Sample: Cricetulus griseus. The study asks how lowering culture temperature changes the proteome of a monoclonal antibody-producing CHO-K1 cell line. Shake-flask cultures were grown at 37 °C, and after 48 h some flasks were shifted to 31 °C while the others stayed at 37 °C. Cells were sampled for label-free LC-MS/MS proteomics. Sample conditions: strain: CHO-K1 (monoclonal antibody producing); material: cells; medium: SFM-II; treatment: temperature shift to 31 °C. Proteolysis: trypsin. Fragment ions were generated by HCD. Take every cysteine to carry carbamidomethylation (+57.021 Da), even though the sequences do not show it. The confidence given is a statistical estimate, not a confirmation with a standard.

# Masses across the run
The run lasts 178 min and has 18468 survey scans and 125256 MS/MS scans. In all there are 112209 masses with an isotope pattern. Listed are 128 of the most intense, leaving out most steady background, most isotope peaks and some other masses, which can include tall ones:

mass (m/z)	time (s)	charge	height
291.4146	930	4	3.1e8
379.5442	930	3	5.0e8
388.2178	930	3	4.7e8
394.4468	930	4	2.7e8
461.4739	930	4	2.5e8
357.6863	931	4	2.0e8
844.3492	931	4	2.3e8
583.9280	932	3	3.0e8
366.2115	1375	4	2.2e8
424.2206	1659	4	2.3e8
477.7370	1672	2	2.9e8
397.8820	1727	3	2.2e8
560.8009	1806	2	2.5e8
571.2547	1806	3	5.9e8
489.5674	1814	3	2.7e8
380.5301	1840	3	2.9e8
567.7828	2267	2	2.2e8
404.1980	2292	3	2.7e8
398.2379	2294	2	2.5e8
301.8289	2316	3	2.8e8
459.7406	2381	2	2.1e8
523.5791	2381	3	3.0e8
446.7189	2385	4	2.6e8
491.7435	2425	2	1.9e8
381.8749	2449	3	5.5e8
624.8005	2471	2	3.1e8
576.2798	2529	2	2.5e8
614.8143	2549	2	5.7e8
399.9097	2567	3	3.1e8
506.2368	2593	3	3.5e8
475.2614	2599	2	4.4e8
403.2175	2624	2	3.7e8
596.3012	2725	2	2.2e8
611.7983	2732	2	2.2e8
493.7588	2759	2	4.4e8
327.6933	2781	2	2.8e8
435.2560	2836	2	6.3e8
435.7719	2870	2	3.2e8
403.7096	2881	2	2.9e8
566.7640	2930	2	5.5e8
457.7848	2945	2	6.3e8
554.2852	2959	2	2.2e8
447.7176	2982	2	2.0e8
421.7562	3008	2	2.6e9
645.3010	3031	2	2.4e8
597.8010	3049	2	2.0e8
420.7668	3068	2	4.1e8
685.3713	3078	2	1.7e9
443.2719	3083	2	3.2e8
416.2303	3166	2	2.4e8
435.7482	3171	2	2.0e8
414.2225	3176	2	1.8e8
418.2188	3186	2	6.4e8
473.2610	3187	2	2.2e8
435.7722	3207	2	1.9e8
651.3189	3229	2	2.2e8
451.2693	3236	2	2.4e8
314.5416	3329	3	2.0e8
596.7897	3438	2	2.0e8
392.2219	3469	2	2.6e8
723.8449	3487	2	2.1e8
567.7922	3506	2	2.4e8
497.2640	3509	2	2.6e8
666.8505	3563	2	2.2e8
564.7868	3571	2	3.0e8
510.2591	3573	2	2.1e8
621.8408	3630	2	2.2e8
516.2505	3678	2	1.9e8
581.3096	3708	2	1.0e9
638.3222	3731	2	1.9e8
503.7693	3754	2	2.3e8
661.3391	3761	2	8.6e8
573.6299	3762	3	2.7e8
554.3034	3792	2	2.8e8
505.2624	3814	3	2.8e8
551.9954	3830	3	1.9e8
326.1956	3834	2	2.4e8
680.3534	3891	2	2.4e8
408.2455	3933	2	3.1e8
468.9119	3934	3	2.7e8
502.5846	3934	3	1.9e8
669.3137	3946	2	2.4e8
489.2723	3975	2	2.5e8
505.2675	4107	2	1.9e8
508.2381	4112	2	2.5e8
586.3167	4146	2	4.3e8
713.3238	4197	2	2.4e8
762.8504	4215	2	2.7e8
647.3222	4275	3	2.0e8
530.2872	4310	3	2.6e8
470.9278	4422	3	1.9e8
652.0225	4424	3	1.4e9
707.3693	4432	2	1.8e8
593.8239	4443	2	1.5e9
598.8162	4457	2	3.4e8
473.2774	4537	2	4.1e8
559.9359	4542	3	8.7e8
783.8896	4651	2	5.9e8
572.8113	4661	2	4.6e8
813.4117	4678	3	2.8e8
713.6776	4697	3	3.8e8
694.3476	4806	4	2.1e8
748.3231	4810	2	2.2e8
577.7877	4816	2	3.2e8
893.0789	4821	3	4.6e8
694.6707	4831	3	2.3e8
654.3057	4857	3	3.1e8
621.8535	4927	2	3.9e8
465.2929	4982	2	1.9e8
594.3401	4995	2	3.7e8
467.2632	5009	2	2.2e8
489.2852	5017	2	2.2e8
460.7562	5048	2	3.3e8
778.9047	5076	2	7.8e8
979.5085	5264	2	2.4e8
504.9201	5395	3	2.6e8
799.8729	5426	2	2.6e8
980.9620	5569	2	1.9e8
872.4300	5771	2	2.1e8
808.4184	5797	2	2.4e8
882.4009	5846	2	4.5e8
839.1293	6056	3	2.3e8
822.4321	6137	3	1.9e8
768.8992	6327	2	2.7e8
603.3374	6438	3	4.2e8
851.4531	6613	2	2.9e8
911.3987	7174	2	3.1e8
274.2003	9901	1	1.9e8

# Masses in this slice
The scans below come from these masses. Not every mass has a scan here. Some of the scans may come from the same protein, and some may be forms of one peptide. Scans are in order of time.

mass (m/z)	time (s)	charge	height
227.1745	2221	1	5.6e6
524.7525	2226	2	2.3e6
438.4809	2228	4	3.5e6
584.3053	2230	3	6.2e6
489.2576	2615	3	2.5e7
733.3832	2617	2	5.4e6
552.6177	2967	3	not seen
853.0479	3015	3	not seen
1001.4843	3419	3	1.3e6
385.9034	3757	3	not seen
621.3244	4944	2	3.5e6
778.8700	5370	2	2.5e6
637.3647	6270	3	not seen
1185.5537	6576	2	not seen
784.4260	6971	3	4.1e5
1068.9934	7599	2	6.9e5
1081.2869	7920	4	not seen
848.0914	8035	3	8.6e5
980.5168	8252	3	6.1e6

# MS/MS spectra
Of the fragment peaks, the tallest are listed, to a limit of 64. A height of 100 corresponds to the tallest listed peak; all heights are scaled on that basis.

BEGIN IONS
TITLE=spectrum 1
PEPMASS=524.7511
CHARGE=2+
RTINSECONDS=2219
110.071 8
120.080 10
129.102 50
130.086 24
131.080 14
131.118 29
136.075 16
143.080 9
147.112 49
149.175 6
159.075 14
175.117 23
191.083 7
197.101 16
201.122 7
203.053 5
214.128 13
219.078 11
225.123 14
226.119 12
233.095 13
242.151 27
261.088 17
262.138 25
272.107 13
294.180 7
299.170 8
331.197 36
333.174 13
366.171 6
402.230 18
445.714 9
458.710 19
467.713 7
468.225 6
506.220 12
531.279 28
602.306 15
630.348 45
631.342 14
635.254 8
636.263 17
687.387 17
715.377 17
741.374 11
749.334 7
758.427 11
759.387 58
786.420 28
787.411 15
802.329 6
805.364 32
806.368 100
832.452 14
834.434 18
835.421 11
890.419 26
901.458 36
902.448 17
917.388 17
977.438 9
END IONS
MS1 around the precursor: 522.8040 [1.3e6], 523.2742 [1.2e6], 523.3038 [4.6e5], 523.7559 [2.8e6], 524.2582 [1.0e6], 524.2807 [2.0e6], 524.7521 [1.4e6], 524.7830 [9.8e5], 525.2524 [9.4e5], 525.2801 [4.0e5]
Assigned peaks:
mz,ion
147.112,y1
331.197,y3
402.230,y4
531.279,y5
630.348,y6
759.387,y7
890.419,y8
445.714,y8++
159.075,b2
129.102,y1-H2O
130.086,y1-NH3
741.374,y7-H2O
272.107,b3-H2O
131.080,a2
Putative peptide: ASMEVEAPSK (very strong)

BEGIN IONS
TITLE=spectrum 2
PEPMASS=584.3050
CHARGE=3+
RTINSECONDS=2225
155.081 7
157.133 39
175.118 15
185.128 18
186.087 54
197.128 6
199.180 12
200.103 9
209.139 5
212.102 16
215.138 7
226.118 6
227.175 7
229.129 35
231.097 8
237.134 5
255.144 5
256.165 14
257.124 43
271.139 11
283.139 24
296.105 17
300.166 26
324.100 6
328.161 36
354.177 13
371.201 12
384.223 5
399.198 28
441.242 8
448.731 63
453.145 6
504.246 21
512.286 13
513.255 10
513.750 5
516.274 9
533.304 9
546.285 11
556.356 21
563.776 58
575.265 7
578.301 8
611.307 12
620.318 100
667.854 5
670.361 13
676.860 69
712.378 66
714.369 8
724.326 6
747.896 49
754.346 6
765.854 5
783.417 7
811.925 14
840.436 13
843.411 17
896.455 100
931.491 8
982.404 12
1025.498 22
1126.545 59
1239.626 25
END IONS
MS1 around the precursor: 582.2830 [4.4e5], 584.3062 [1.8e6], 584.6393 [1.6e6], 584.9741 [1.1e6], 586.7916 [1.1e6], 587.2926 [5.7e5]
Assigned peaks:
mz,ion
175.118,y1
533.304,y4
670.361,y5
896.455,y7
448.731,y7++
1025.498,y8
513.255,y8++
1126.545,y9
563.776,y9++
1239.626,y10
620.318,y10++
676.860,y11++
712.378,y12++
747.896,y13++
783.417,y14++
811.925,y15++
840.436,y16++
186.087,b3
257.124,b4
328.161,b5
399.198,b6
512.286,b7
516.274,y4-NH3
504.246,y8-H2O++
611.307,y10-H2O++
667.854,y11-H2O++
229.129,a4
300.166,a5
371.201,a6
578.301,precursor-H2O+++
157.133,internal AI-CO
185.128,internal AI
197.128,internal IT-H2O
199.180,internal II-CO
200.103,internal GAA
215.138,internal IT
227.175,internal II
231.097,internal TE
256.165,internal AAI
271.139,internal GAAA
Putative peptide: AGGAAAIITEPEHTKER (very strong)

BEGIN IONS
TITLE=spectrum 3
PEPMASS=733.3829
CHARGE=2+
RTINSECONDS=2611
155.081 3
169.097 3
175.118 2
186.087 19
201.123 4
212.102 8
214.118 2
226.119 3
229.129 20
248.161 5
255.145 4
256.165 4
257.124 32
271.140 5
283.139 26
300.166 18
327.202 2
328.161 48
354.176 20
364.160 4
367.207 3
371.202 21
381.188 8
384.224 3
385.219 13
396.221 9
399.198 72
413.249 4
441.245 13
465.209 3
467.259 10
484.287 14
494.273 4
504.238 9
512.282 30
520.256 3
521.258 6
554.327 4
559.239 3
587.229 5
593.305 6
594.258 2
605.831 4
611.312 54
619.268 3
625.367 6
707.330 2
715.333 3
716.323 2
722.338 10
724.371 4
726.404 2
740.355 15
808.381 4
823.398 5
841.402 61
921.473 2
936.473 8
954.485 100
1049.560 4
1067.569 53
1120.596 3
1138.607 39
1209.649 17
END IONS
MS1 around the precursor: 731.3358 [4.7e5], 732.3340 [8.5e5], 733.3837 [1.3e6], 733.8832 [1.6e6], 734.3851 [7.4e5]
Relative to scan 2, the neutral mass is about 285.14 Da lighter. The peaks in common include that scan's b3, b4, b5, b6 and b7. Moved by the same mass: scan 2's y4 to 248.161 (y2 here), y5 to 385.219 (y3 here), y7 to 611.312 (y5 here), y8 to 740.355 (y6 here), y9 to 841.402 (y7 here).
Assigned peaks:
mz,ion
248.161,y2
385.219,y3
611.312,y5
740.355,y6
841.402,y7
954.485,y8
1067.569,y9
1138.607,y10
1209.649,y11
186.087,b3
257.124,b4
328.161,b5
399.198,b6
512.282,b7
625.367,b8
367.207,y3-H2O
593.305,y5-H2O
722.338,y6-H2O
823.398,y7-H2O
936.473,y8-H2O
1049.560,y9-H2O
1120.596,y10-H2O
381.188,b6-H2O
494.273,b7-H2O
229.129,a4
300.166,a5
371.202,a6
484.287,a7
214.118,internal AAA
256.165,internal AAI
271.140,internal GAAA
327.202,internal AAAI
364.160,internal PEH
465.209,internal PEHT
Putative peptide: AGGAAAIITEPEHTK (very strong)

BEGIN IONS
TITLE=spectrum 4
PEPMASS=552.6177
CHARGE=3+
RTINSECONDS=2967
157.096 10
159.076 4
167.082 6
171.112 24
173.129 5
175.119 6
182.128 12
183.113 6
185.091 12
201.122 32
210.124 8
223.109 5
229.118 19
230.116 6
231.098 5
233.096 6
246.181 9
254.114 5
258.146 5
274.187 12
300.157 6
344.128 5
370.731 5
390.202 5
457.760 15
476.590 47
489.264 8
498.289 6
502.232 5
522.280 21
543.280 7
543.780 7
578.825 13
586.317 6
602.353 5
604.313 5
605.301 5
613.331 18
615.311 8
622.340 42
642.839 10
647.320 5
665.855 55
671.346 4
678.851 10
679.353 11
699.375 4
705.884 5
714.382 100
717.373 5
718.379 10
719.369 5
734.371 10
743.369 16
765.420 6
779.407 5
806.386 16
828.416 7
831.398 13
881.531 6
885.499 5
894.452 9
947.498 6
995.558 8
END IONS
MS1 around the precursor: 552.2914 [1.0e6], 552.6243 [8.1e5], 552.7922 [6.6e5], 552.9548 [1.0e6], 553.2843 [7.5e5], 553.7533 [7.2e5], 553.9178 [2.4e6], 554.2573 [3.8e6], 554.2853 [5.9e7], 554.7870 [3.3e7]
Assigned peaks:
mz,ion
246.181,y2
881.531,y8
995.558,y9
498.289,y9++
613.331,y11++
678.851,y12++
743.369,y13++
171.112,b2
300.157,b3
604.313,y11-H2O++
734.371,y13-H2O++
679.353,y12++ isotope
Putative peptide: AVEMTENGSHQLIVK (strong)

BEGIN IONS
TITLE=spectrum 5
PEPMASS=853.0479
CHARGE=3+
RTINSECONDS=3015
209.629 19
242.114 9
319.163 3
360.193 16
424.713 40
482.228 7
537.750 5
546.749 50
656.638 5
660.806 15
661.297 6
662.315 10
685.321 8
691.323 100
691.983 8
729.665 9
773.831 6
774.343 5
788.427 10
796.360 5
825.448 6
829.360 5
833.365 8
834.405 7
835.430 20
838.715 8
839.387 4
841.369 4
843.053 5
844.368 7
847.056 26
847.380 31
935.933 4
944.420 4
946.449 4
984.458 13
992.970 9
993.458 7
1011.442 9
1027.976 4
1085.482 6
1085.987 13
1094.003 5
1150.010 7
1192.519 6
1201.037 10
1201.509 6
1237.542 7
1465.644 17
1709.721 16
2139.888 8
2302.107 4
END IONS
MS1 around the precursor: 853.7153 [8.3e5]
Assigned peaks:
mz,ion
209.629,y3++
360.193,y6++
424.713,y7++
482.228,y8++
546.749,y9++
660.806,y11++
992.970,y17++
1094.003,y19++
796.360,y21+++
242.114,b3
1011.442,b10
1237.542,b12
1465.644,b14
1709.721,b16
2139.888,b20
537.750,y9-H2O++
829.360,y14-NH3++
935.933,y16-NH3++
984.458,y17-NH3++
1027.976,y18-NH3++
1085.482,y19-NH3++
1150.010,y20-NH3++
847.056,precursor-H2O+++
847.380,precursor-NH3+++
1085.987,y19-NH3++ isotope
Putative peptide: [Acetyl]-AGAEDSPGRQPELDEDETAESRR (strong)

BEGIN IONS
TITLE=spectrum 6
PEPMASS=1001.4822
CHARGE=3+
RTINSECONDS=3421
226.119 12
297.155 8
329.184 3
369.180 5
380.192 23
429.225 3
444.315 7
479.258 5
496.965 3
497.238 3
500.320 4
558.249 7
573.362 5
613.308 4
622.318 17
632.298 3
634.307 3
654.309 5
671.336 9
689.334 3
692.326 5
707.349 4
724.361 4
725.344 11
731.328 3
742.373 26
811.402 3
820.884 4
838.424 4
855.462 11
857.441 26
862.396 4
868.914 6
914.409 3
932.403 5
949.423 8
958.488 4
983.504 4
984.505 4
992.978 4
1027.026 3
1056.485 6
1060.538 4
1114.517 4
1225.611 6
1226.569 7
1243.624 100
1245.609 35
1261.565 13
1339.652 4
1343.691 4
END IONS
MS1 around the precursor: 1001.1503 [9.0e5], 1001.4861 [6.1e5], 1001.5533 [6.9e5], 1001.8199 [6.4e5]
Assigned peaks:
mz,ion
857.441,y8
429.225,y8++
958.488,y9
1243.624,y12
622.318,y12++
634.307,b7
862.396,b9
949.423,b10
1261.565,b13
329.184,y3-NH3
671.336,y6-H2O
742.373,y7-H2O
1225.611,y12-H2O
613.308,y12-H2O++
731.328,b8-NH3
932.403,b10-NH3
226.119,internal PQ
297.155,internal PQA
Putative peptide: SSSLSATNNSPTNPQATVPSTTPAQQSQAK picked at isotope +2 (very weak) / SSSLSATNNSPTNPQ[Deamidated]ATVPSTTPAQQSQAK picked at isotope +1 (very weak) / SSSLSATNNSPTN[Deamidated]PQATVPSTTPAQQSQAK picked at isotope +1 (very weak)

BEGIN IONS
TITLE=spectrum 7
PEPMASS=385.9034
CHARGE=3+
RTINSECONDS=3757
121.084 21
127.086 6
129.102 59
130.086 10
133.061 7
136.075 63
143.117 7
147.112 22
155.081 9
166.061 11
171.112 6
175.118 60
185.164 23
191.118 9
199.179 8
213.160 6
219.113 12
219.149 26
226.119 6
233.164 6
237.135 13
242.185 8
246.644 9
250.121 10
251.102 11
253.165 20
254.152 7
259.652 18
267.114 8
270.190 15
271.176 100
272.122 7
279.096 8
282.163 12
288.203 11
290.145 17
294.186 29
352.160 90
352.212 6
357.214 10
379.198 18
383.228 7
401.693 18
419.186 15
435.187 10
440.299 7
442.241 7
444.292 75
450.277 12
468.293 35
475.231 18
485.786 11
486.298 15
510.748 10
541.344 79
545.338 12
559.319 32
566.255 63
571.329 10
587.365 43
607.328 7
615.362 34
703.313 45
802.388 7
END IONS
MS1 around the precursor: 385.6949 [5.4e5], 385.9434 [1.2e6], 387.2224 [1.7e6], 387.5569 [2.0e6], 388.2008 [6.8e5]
Assigned peaks:
mz,ion
175.118,y1
288.203,y2
444.292,y4
541.344,y5
271.176,y5++
270.190,b2
468.293,b4
615.362,b5
253.165,b2-NH3
127.086,b2-NH3++
450.277,b4-H2O
440.299,a4
587.365,a5
Putative peptide: LRPTFPGVIR (very strong)

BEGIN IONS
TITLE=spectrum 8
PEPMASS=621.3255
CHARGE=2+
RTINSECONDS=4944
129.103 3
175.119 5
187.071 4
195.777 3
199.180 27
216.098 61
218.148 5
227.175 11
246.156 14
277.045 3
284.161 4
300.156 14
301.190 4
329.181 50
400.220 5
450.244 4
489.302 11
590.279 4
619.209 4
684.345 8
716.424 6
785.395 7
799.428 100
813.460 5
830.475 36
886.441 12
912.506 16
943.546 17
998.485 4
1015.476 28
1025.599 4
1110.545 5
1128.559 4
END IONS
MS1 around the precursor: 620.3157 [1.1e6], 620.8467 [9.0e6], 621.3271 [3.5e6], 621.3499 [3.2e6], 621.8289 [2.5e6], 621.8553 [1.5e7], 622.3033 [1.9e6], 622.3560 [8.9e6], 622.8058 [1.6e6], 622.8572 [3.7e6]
Assigned peaks:
mz,ion
175.119,y1
450.244,y3
684.345,y5
785.395,y6
886.441,y7
1015.476,y8
1128.559,y9
227.175,b2
1110.545,y9-H2O
199.180,a2
Putative peptide: ILETTSFFQR (very strong)

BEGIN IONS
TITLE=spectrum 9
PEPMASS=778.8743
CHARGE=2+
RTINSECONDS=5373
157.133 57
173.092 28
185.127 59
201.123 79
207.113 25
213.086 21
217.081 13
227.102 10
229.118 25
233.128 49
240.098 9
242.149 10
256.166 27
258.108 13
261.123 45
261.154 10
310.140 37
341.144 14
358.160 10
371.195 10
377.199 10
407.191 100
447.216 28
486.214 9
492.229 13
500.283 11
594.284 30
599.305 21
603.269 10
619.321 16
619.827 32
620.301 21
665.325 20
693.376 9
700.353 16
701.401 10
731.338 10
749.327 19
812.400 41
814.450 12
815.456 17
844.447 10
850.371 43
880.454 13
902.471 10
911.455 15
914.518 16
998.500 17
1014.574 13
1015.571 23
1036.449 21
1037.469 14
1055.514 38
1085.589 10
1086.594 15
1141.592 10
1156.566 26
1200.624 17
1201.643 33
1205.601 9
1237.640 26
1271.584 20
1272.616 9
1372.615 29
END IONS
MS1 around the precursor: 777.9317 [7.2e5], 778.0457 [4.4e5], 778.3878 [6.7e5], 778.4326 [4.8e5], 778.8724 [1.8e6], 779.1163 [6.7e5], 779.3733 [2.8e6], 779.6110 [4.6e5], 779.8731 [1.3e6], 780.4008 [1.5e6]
Assigned peaks:
mz,ion
261.154,y2
447.216,y4
594.284,y5
665.325,y6
812.400,y7
911.455,y8
998.500,y9
1055.514,y10
1156.566,y11
1271.584,y12
1372.615,y13
185.127,b2
157.133,a2
Putative peptide: ALTDTGSVFAFGENK (strong)

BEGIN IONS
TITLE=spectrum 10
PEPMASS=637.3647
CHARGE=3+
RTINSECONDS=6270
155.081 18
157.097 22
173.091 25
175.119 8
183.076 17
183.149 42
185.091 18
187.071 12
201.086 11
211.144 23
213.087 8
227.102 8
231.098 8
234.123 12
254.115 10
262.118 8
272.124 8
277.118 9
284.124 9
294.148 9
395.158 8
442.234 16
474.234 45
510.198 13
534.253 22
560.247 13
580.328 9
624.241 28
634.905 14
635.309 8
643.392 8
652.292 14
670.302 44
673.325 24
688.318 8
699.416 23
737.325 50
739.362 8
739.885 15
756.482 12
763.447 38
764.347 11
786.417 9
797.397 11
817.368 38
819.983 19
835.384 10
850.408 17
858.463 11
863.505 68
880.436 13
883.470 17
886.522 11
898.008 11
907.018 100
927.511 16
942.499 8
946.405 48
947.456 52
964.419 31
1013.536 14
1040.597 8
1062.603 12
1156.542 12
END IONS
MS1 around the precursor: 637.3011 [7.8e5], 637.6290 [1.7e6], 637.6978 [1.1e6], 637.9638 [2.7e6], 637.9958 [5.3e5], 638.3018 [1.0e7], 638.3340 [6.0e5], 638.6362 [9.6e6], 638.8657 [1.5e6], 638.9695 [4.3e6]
Assigned peaks:
mz,ion
175.119,y1
886.522,y8
699.416,y12++
763.447,y13++
819.983,y14++
863.505,y15++
907.018,y16++
185.091,b2
272.124,b3
898.008,y16-H2O++
254.115,b3-H2O
157.097,a2
Putative peptide: PSSLQELLRPTFPGVIR (very strong)

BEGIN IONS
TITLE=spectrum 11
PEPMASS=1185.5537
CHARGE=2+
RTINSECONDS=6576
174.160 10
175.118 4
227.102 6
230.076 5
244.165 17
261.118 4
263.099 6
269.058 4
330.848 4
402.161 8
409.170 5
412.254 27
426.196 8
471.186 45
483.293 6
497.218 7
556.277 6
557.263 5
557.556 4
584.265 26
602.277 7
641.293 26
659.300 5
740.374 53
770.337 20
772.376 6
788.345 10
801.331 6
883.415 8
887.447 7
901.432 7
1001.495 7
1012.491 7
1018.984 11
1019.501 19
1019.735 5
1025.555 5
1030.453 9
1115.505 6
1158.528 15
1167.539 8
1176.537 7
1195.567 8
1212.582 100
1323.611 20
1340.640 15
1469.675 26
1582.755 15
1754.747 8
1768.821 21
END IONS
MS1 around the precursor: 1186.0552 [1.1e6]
Assigned peaks:
mz,ion
244.165,y2
412.254,y4
483.293,y5
740.374,y7
887.447,y8
1001.495,y10
1212.582,y12
1340.640,y13
1469.675,y14
1582.755,y15
1768.821,y17
227.102,b2
602.277,b5
659.300,b6
788.345,b7
901.432,b8
1030.453,b9
1158.528,b10
1195.567,y12-NH3
1323.611,y13-NH3
471.186,b4-H2O
584.265,b5-H2O
641.293,b6-H2O
770.337,b7-H2O
883.415,b8-H2O
1176.537,precursor-H2O++
497.218,internal PCAPA
Putative peptide: EPFDLGELEQPNGGFPCAPAPK (very strong)

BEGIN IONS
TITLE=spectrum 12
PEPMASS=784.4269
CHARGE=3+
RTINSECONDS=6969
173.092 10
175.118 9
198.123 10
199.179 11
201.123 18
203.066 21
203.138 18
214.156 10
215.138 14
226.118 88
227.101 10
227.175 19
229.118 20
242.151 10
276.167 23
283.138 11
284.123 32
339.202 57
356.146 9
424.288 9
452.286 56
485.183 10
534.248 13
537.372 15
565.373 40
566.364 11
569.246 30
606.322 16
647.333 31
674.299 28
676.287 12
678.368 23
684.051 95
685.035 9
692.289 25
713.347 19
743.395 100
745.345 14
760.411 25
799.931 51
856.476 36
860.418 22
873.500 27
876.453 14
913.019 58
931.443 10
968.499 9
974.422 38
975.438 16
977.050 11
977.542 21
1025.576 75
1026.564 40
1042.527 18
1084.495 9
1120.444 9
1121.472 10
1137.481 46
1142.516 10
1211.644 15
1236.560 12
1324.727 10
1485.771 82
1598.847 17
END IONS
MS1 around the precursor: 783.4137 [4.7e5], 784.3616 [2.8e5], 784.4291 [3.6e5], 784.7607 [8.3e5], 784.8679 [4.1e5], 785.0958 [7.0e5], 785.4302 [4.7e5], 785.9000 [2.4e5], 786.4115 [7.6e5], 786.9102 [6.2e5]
Assigned peaks:
mz,ion
175.118,y1
276.167,y2
534.248,y4
647.333,y5
760.411,y6
873.500,y7
1485.771,y12
743.395,y12++
1598.847,y13
799.931,y13++
856.476,y14++
913.019,y15++
977.050,y16++
1025.576,y17++
684.051,y17+++
203.066,b2
284.123,b3-H2O
339.202,internal PQL
356.146,internal PEE
452.286,internal PQLL
485.183,internal PEEE
565.373,internal PQLLL
Putative peptide: DSVPQLLLPEEEKLIIEETR (very strong)

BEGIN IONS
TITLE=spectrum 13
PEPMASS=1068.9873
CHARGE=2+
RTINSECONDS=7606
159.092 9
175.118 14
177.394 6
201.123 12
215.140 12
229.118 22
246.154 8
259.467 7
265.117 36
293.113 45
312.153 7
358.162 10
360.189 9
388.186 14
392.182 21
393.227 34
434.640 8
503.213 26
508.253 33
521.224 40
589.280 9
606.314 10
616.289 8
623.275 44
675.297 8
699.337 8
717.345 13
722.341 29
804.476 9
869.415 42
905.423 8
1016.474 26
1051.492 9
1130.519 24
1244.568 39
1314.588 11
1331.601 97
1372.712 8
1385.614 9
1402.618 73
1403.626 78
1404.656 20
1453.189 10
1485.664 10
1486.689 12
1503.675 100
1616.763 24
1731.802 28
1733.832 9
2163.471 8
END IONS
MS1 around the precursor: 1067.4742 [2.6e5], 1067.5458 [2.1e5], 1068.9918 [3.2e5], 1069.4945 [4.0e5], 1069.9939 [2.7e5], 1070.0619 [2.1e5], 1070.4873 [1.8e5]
Assigned peaks:
mz,ion
175.118,y1
246.154,y2
393.227,y3
508.253,y4
623.275,y5
722.341,y6
869.415,y7
1016.474,y8
1130.519,y9
1244.568,y10
1331.601,y11
1402.618,y12
1503.675,y13
1616.763,y14
1731.802,y15
293.113,b2
521.224,b4
1314.588,y11-NH3
1385.614,y12-NH3
1485.664,y13-H2O
388.186,b3-H2O
503.213,b4-H2O
616.289,b5-H2O
717.345,b6-H2O
265.117,a2
201.123,internal LD-CO
215.140,internal LT
229.118,internal LD
392.182,internal YLD
1403.626,y12 isotope
Putative peptide: EYLDLTASNNFFVDDFAR (strong)

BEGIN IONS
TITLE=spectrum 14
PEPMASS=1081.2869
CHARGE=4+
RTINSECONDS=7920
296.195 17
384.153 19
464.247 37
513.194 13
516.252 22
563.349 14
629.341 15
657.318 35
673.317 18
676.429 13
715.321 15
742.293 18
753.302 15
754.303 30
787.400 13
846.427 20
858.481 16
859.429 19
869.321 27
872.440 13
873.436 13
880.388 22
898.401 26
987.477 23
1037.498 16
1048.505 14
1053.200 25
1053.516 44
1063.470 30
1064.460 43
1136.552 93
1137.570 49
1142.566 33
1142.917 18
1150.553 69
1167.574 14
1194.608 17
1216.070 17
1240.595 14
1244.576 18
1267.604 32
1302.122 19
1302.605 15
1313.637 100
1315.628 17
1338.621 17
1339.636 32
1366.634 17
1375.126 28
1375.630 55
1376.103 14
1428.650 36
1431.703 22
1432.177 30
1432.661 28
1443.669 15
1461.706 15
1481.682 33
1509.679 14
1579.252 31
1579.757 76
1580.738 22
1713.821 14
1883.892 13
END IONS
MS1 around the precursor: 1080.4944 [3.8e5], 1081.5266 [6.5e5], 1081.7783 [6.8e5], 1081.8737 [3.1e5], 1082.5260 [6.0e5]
Assigned peaks:
mz,ion
516.252,y4
629.341,y5
859.429,y7
1313.637,y11
657.318,y11++
1428.650,y12
1150.553,y19++
1216.070,y20++
1244.576,y21++
1375.126,y23++
1431.703,y24++
1579.252,y27++
1053.200,y27+++
384.153,b3
513.194,b4
742.293,b6
898.401,b8
1366.634,y23-NH3++
880.388,b8-H2O
296.195,internal PVV
1375.630,y23++ isotope
1579.757,y27++ isotope
Putative peptide: GYYEQTGVGPLPVVLFNGMPFEKEQLDPDELETITMHK (strong)

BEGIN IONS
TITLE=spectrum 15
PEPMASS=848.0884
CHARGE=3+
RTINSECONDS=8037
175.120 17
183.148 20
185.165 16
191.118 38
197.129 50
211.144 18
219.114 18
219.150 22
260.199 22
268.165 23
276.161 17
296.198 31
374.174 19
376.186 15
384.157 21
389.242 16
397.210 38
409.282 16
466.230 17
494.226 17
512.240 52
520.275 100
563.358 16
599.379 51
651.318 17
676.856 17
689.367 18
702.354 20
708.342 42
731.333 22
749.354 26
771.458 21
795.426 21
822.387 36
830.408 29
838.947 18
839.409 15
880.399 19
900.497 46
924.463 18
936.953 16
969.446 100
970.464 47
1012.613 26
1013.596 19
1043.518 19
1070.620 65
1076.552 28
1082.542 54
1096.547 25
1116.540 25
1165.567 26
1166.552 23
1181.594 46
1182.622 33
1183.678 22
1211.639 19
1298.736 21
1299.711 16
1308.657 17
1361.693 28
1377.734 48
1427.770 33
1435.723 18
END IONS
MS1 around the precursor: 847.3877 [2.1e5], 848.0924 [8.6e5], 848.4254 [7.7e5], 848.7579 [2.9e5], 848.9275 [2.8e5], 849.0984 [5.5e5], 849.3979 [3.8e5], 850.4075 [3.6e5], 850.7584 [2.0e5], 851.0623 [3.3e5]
Assigned peaks:
mz,ion
276.161,y2
520.275,y4
651.318,y5
708.342,y6
822.387,y7
969.446,y8
1082.542,y9
1181.594,y10
1377.734,y12
689.367,y12++
384.157,b3
1165.567,b11
1361.693,b13
880.399,b8-H2O
268.165,internal GPL
296.198,internal PVV
374.174,internal PFE
409.282,internal LPVV
Putative peptide: GYYEQTGVGPLPVVLFNGMPFEK (strong)

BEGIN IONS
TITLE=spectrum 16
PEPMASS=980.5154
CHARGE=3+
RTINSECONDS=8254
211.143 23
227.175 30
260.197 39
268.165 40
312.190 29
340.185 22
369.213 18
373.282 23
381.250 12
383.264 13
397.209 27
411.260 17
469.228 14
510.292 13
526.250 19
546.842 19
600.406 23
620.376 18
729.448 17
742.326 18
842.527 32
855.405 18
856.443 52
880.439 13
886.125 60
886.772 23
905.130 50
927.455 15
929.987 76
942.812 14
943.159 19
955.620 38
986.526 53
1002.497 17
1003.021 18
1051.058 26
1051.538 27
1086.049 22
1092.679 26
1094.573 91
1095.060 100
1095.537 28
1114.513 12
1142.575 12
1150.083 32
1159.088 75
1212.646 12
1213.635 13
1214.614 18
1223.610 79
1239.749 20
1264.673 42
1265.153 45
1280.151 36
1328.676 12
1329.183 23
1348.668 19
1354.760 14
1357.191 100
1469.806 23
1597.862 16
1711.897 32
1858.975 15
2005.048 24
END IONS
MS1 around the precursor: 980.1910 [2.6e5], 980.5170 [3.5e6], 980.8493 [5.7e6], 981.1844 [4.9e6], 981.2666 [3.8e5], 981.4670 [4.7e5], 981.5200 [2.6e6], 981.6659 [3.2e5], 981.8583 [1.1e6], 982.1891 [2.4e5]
Assigned peaks:
mz,ion
260.197,y2
373.282,y3
600.406,y5
729.448,y6
842.527,y7
955.620,y8
1092.679,y9
546.842,y9++
1239.749,y10
620.376,y10++
1354.760,y11
1469.806,y12
1597.862,y13
1711.897,y14
856.443,y14++
1858.975,y15
929.987,y15++
986.526,y16++
1051.058,y17++
1094.573,y18++
1159.088,y19++
1223.610,y20++
1280.151,y21++
1328.676,y22++
886.125,y22+++
1357.191,y23++
905.130,y23+++
227.175,b2
381.250,b4
1086.049,y18-NH3++
1150.083,y19-H2O++
1214.614,y20-H2O++
1348.668,y23-NH3++
211.143,internal PL
268.165,internal IGP
340.185,internal PLE
397.209,internal GPLE
469.228,internal PLEE
1329.183,y22++ isotope
Putative peptide: IIGPLEESELFNQDDFHLLENIILK (very strong)

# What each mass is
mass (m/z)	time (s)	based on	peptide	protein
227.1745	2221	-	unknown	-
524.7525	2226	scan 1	ASMEVEAPSK	LBH domain-containing protein (A0A061I9Q3)
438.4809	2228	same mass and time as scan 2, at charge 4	AGGAAAIITEPEHTKER	Rcc2
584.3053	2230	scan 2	AGGAAAIITEPEHTKER	Rcc2
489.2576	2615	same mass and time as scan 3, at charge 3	AGGAAAIITEPEHTK	Rcc2
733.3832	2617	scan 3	AGGAAAIITEPEHTK	Rcc2
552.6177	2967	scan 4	AVEMTENGSHQLIVK	Rho guanine nucleotide exchange factor 6-like protein (A0A061HYN6)
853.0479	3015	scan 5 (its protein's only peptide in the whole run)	[Acetyl]-AGAEDSPGRQPELDEDETAESRR	Plasmanylethanolamine desaturase 1 (A0A8C2LQK6) (rests on one peptide)
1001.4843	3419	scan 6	SSSLSATNNSPTNPQATVPSTTPAQQSQAK picked at isotope +2 (only a guess)	Rho guanine nucleotide exchange factor 6-like protein (A0A061HYN6), if the peptide is right
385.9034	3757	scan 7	LRPTFPGVIR	Uggt1
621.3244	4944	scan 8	ILETTSFFQR	Uggt1
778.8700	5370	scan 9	ALTDTGSVFAFGENK	Rcc2
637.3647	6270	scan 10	PSSLQELLRPTFPGVIR	Uggt1
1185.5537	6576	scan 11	EPFDLGELEQPNGGFPCAPAPK	Sh3gl1
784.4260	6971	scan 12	DSVPQLLLPEEEKLIIEETR	Rho guanine nucleotide exchange factor 6-like protein (A0A061HYN6)
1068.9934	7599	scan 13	EYLDLTASNNFFVDDFAR	Uggt1
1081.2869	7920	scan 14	GYYEQTGVGPLPVVLFNGMPFEKEQLDPDELETITMHK	Uggt1
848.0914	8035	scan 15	GYYEQTGVGPLPVVLFNGMPFEK	Uggt1
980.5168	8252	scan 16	IIGPLEESELFNQDDFHLLENIILK	Uggt1

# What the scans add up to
- Scans 2, 3 and 9: 3 peptides of Protein RCC2 (Rcc2, A0A3L7I8Y1). These scans cover residues 76-92 and 214-228 of its 520 residues.
- Scans 4 and 12: 2 peptides of Rho guanine nucleotide exchange factor 6-like protein (H671_xg19914, A0A061HYN6). These scans cover residues 175-189 and 702-721 of its 795 residues. Scan 6 may belong here too.
- Scans 7, 8, 10, 13, 14, 15 and 16: 7 peptides of UDP-glucose:glycoprotein glucosyltransferase 1 (Uggt1, A0A9J7EYJ7). These scans cover residues 484-500, 631-678, 715-732 and 909-933 of its 1555 residues.